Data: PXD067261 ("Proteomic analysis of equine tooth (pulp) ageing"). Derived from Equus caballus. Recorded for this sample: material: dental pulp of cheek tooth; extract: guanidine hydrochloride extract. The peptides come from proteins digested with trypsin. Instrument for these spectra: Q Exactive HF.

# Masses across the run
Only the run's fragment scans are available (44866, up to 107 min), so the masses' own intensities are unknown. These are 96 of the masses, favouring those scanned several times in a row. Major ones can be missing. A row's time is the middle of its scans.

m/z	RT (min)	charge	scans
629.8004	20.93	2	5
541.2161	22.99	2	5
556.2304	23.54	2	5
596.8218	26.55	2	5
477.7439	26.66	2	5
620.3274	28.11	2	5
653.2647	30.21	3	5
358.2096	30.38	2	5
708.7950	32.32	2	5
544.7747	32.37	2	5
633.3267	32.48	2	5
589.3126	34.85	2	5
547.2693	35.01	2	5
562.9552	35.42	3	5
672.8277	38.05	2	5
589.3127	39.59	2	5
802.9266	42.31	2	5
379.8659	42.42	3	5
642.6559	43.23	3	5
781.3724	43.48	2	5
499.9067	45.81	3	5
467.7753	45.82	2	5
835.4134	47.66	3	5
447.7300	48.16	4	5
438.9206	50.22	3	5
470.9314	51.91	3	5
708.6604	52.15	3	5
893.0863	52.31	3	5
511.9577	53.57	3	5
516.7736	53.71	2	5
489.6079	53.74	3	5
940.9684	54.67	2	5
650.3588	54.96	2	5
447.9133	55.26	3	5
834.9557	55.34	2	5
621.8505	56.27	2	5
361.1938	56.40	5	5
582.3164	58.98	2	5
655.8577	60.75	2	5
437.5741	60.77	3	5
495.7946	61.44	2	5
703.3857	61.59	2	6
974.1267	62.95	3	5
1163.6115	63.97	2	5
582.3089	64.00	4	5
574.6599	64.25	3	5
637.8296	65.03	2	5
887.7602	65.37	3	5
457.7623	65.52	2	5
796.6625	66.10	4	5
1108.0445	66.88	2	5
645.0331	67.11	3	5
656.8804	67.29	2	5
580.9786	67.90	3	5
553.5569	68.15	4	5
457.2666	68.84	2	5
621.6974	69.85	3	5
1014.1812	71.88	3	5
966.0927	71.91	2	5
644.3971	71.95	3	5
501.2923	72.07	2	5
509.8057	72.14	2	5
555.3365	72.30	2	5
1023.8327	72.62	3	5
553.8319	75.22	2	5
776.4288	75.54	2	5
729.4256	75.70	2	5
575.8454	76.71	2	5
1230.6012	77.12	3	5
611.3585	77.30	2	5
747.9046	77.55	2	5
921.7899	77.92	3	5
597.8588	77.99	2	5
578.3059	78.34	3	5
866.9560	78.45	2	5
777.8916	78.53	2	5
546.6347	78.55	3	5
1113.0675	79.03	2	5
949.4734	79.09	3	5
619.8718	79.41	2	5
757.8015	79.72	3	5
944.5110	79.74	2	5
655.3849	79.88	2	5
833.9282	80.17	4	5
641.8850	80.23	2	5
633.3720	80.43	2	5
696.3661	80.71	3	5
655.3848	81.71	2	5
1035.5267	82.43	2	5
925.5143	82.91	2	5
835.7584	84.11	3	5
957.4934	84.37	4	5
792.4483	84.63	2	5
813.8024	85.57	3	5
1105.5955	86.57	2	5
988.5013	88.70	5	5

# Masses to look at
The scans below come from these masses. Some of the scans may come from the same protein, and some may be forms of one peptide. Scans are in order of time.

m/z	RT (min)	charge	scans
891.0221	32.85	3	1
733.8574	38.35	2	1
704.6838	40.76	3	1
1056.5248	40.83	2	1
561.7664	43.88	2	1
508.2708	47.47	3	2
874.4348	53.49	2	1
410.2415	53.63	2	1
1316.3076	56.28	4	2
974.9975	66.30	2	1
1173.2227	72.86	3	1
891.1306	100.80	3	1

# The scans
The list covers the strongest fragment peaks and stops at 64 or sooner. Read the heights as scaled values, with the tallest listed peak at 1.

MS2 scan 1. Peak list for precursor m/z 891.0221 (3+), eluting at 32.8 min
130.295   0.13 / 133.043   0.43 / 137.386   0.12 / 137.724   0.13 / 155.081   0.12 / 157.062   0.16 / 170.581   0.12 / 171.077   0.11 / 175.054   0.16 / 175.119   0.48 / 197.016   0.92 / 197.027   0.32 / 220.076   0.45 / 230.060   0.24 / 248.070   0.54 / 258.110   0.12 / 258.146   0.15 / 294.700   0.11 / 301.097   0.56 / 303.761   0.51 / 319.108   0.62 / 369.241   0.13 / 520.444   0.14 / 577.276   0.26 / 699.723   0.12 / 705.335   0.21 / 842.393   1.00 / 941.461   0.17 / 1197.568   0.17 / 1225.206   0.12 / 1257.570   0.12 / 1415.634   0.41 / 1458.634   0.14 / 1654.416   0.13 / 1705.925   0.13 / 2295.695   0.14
Sequences that fit:
1. C(+57.02)SASC(+57.02)C(+57.02)EDSQASMQQVHQC(+57.02)IER [0.90]
Marked peaks:
175.12,y1
577.28,y4
705.34,y5
842.39,y6
941.46,y7
1197.57,y9
248.07,b2
319.11,b3
230.06,b2-H2O
301.10,b3-H2O
133.04,a1
220.08,a2

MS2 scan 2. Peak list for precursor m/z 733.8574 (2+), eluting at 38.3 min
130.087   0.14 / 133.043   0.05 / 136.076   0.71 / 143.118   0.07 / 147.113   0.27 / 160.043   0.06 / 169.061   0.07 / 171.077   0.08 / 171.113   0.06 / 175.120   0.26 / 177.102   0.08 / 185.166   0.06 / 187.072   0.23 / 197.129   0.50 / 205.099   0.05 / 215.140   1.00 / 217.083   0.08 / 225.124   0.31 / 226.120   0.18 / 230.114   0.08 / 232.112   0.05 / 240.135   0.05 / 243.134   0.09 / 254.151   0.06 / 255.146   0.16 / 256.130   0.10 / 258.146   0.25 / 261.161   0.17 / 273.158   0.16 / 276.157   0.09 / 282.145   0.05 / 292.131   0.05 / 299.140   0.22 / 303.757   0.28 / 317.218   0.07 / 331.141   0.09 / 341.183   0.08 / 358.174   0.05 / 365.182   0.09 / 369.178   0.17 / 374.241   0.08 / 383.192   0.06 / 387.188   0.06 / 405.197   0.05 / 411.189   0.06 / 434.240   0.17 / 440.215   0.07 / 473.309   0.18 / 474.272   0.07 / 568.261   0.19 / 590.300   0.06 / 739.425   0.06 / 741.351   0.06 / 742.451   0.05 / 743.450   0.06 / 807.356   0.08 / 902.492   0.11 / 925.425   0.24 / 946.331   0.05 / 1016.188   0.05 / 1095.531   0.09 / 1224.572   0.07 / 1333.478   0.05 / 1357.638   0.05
Sequences that fit:
1. EIEGLTQQYEEK [0.99]
Marked peaks:
147.11,y1
276.16,y2
405.20,y3
568.26,y4
925.43,y7
1095.53,y9
1224.57,y10
243.13,b2
130.09,y1-NH3
258.15,y2-H2O
387.19,y3-H2O
807.36,y6-NH3
225.12,b2-H2O
411.19,b4-H2O
215.14,a2
143.12,int(GL-CO)
169.06,int(EG-H2O)
171.11,int(GL)
187.07,int(EG)
230.11,int(TQ)
292.13,int(QY)
358.17,int(TQQ)
136.08,immonium Y

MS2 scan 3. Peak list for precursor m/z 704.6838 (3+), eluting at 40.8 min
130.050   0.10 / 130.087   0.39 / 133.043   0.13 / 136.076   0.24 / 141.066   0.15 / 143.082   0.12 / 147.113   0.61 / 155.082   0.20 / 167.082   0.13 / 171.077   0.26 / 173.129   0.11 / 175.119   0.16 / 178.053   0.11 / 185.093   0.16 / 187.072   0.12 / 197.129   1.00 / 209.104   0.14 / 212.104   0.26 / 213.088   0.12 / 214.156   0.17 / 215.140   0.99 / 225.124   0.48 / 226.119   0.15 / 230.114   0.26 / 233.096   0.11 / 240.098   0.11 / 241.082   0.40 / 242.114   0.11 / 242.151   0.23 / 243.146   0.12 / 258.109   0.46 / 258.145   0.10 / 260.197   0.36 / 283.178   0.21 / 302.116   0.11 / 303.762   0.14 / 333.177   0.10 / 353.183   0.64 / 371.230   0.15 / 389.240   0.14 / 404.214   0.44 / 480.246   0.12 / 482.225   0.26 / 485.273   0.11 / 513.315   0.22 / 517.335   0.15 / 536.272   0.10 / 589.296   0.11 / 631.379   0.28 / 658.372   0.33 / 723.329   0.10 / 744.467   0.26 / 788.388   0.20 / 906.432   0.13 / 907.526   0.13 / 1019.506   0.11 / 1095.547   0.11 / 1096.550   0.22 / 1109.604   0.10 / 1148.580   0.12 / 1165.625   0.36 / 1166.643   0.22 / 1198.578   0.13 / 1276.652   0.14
Sequences that fit:
1. ELQEMSTQGSNYINKEIK [0.85]
Marked peaks:
147.11,y1
260.20,y2
389.24,y3
517.34,y4
631.38,y5
744.47,y6
907.53,y7
1165.63,y10
130.09,y1-NH3
371.23,y3-H2O
1276.65,y11-NH3
225.12,b2-H2O
353.18,b3-H2O
482.23,b4-H2O
215.14,a2
485.27,int(INKE)
136.08,immonium Y

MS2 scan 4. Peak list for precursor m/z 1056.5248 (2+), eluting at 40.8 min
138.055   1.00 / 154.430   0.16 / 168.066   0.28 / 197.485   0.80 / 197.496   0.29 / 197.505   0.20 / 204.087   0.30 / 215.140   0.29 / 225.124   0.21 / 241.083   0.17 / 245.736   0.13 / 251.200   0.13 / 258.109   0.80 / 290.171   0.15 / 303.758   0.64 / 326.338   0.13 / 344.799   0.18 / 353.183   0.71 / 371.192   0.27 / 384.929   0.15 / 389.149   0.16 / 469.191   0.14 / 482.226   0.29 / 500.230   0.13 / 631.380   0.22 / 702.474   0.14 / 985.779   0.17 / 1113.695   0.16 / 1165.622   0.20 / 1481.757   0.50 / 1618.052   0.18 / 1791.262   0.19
Sequences that fit:
1. ELQEMSTQGSNYINKEIK [0.90]
Marked peaks:
631.38,y5
1165.62,y10
1481.76,y13
371.19,b3
500.23,b4
225.12,b2-H2O
353.18,b3-H2O
482.23,b4-H2O
215.14,a2
389.15,int(QEM)

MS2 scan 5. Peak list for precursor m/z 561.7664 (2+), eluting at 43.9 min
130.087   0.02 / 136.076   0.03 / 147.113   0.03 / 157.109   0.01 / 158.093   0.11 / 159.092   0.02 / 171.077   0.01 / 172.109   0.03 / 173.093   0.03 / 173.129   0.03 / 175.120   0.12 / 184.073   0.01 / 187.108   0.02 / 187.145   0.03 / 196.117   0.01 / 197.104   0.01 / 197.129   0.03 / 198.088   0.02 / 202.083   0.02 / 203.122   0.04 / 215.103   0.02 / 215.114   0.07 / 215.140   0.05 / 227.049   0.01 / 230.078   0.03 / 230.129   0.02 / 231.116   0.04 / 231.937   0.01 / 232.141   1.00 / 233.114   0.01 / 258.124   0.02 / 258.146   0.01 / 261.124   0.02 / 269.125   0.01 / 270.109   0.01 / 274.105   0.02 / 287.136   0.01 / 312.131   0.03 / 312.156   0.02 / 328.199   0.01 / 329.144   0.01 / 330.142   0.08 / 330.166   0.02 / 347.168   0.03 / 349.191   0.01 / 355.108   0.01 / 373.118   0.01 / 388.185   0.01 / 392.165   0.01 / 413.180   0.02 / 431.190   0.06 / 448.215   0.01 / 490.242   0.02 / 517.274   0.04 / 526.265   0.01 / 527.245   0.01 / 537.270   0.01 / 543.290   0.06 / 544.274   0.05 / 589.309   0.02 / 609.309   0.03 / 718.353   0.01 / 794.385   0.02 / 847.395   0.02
Sequences that fit:
1. QFEEVWER [0.90]
Marked peaks:
175.12,y1
490.24,y3
589.31,y4
718.35,y5
847.40,y6
157.11,y1-H2O
158.09,y1-NH3
287.14,y2-NH3
258.12,b2-H2O
159.09,immonium W

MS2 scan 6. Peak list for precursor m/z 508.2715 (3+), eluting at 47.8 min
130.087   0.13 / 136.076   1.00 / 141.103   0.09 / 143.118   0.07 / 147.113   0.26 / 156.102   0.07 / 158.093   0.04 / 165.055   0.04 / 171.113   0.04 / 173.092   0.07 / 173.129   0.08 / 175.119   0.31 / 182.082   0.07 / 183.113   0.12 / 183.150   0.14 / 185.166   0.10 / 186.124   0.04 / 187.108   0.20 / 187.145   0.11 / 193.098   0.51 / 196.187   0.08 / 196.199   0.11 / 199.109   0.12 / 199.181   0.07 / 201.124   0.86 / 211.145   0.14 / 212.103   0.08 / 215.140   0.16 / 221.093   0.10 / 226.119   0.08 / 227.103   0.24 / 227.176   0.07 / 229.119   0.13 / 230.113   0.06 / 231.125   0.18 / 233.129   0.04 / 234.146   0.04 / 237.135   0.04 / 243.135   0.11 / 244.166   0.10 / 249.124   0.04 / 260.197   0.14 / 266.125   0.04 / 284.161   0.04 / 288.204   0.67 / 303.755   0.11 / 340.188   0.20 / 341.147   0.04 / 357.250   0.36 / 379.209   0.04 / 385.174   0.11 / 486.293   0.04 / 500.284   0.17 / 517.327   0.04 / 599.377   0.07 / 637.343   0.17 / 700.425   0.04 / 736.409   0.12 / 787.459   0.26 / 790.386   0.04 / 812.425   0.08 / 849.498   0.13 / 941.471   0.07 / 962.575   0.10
Sequences that fit:
1. GYNPEILVHPDLR [0.99]
Marked peaks:
175.12,y1
288.20,y2
500.28,y4
637.34,y5
736.41,y6
849.50,y7
962.58,y8
221.09,b2
158.09,y1-NH3
193.10,a2
340.19,int(PEI)
341.15,int(NPE)
136.08,immonium Y

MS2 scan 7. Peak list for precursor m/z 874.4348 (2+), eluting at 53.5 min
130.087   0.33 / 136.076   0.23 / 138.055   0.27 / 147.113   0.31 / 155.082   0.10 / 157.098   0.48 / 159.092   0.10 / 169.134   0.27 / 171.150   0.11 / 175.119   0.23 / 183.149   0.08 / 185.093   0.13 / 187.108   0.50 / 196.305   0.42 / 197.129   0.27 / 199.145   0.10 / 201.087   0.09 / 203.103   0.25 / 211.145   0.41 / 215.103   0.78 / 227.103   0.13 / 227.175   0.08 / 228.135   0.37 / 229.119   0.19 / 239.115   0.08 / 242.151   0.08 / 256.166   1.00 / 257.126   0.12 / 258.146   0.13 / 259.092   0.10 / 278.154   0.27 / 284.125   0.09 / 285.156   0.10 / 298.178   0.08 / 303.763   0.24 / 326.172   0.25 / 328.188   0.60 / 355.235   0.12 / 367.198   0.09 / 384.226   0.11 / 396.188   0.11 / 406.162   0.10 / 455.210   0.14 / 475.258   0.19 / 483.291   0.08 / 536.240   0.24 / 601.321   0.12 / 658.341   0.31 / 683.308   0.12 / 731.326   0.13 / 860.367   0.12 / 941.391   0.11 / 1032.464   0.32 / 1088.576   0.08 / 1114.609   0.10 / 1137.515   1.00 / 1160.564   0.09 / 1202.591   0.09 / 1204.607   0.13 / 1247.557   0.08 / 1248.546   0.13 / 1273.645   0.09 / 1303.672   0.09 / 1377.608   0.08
Sequences that fit:
1. GVVVQQPVEEFEEMK [0.99]
Marked peaks:
147.11,y1
278.15,y2
536.24,y4
683.31,y5
941.39,y7
1137.52,y9
157.10,b2
256.17,b3
355.24,b4
483.29,b5
130.09,y1-NH3
1247.56,y10-H2O
1248.55,y10-NH3
326.17,int(PVE)
406.16,int(EEF)
731.33,int(PVEEFE)
Probable co-eluting peptide: DVLFLKDC(+57.02)VGPEVEK (2+), giving b2 215.10, b3 328.19, b4 475.26, y5 601.32, y6 658.34, y9 1032.46, y10 1160.56, y11 1273.65

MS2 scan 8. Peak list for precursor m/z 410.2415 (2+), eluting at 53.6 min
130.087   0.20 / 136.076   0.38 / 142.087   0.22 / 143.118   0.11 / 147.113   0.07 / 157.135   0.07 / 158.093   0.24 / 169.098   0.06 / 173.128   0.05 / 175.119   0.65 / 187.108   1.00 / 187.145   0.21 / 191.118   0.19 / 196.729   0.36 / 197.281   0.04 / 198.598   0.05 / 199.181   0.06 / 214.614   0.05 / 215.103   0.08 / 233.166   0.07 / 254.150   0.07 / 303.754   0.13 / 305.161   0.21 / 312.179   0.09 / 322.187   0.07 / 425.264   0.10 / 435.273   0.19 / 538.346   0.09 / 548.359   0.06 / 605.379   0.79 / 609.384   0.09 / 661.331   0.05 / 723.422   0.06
Sequences that fit:
1. DVGLIFR [0.99]
Marked peaks:
175.12,y1
322.19,y2
435.27,y3
548.36,y4
605.38,y5
215.10,b2
158.09,y1-NH3
305.16,y2-NH3
187.11,a2

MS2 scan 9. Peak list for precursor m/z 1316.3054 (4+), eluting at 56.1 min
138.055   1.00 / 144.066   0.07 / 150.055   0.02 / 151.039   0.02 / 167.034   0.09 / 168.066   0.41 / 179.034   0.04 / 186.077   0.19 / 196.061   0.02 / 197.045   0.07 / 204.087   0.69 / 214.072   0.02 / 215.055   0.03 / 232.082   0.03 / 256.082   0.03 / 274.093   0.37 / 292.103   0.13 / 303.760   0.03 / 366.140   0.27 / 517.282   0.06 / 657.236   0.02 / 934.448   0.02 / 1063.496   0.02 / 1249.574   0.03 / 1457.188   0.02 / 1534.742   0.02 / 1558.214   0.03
Sequences that fit: unassigned

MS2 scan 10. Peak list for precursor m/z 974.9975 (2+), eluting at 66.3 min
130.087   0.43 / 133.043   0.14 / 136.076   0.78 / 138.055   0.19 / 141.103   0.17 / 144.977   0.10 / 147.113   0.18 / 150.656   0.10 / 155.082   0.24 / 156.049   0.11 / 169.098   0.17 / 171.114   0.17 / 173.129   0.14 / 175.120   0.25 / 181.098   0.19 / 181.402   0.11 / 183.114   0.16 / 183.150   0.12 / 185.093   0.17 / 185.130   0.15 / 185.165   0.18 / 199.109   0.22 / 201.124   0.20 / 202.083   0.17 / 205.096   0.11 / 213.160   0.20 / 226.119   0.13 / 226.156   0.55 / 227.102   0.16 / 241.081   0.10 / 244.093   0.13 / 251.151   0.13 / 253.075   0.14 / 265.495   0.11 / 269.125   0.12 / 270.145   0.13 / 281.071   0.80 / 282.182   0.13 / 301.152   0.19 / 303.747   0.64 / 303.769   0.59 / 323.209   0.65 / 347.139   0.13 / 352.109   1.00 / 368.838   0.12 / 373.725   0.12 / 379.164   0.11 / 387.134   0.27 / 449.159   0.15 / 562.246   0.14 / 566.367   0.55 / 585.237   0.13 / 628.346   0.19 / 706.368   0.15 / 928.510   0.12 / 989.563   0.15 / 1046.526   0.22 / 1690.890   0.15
Sequences that fit:
1. C(+39.99)HAPLAQAQALVTSELEK [0.40]
Marked peaks:
147.11,y1
706.37,y6
989.56,y9
281.07,b2
352.11,b3
449.16,b4
562.25,b5
130.09,y1-NH3
253.08,a2
282.18,int(APL)

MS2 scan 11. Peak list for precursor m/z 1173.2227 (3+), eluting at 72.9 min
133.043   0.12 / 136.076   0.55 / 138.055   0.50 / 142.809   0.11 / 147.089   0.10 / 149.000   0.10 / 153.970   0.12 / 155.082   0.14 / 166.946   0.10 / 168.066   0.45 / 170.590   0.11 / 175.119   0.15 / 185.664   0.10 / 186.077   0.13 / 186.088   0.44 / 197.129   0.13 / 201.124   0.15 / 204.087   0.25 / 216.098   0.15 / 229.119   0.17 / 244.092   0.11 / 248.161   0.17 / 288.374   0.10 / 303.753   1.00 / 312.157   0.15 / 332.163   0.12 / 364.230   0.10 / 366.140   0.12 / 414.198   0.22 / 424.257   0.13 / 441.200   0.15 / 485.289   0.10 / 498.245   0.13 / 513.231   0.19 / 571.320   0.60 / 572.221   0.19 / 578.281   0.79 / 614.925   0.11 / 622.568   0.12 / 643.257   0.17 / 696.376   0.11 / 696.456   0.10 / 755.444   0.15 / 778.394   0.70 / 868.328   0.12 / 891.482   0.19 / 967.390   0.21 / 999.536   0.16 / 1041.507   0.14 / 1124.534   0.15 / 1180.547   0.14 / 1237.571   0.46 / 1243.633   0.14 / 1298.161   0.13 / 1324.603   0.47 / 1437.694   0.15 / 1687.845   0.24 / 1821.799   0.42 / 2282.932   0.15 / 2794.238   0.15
Sequences that fit:
1. ANLDPSNVDSLFYAAQSSQALSGC(+57.02)EISISNETK picked at isotope +1 [0.70]
2. ANLDPSN(+0.98)VDSLFYAAQSSQALSGC(+57.02)EISISNETK [0.10]
Marked peaks (top candidate):
248.16,y2
578.28,y5
778.39,y7
891.48,y8
1180.55,y10
1237.57,y11
1324.60,y12
1437.69,y13
186.09,b2
414.20,b4
513.23,int(PSNVD)
133.04,immonium C(cam)
136.08,immonium Y

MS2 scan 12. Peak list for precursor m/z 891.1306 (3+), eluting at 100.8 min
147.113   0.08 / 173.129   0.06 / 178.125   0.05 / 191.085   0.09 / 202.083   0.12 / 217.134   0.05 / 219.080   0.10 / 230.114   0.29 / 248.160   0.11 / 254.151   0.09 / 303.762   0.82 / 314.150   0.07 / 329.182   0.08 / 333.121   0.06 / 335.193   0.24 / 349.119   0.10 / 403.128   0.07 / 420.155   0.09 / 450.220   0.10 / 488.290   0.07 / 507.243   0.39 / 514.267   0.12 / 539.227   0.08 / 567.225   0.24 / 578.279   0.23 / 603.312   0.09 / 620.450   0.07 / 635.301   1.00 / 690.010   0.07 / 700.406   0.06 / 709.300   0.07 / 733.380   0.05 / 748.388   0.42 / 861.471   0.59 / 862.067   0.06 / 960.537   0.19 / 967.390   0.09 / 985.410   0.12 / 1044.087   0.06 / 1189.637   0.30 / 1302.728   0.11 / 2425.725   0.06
Sequences that fit:
1. SNM(+15.99)AFSPFSIASLLTQVLLGAGDSTK [0.99]
Marked peaks:
147.11,y1
248.16,y2
335.19,y3
450.22,y4
507.24,y5
578.28,y6
635.30,y7
748.39,y8
861.47,y9
960.54,y10
1189.64,y12
1302.73,y13
202.08,b2
349.12,b3
420.16,b4
567.23,b5
985.41,b9
403.13,b4-NH3
539.23,a5
191.09,int(M(+15.99)A-CO)
219.08,int(M(+15.99)A)
230.11,int(TQ)
329.18,int(TQV)
333.12,int(NM(+15.99)A)
603.31,int(PFSIAS)

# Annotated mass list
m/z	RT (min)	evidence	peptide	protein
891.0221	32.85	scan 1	C(+57.02)SASC(+57.02)C(+57.02)EDSQASMQQVHQC(+57.02)IER	FAM136A
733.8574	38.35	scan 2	EIEGLTQQYEEK	MYH11
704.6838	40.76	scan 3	ELQEMSTQGSNYINKEIK	CLU
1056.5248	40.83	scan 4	ELQEMSTQGSNYINKEIK	CLU
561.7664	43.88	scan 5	QFEEVWER	MYO6
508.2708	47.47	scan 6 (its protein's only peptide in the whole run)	GYNPEILVHPDLR	NFKB1 (rests on one peptide)
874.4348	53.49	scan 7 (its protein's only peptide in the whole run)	GVVVQQPVEEFEEMK	RAI14 (rests on one peptide)
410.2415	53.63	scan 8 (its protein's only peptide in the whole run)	DVGLIFR	ARHGEF11 (rests on one peptide)
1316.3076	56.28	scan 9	unlabelled	-
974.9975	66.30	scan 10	C(+39.99)HAPLAQAQALVTSELEK (only a guess)	FAM136A, if the peptide is right
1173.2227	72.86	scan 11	ANLDPSNVDSLFYAAQSSQALSGC(+57.02)EISISNETK picked at isotope +1 (uncertain)	RPN2, if the peptide is right
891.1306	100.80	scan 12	SNM(+15.99)AFSPFSIASLLTQVLLGAGDSTK	SERPING1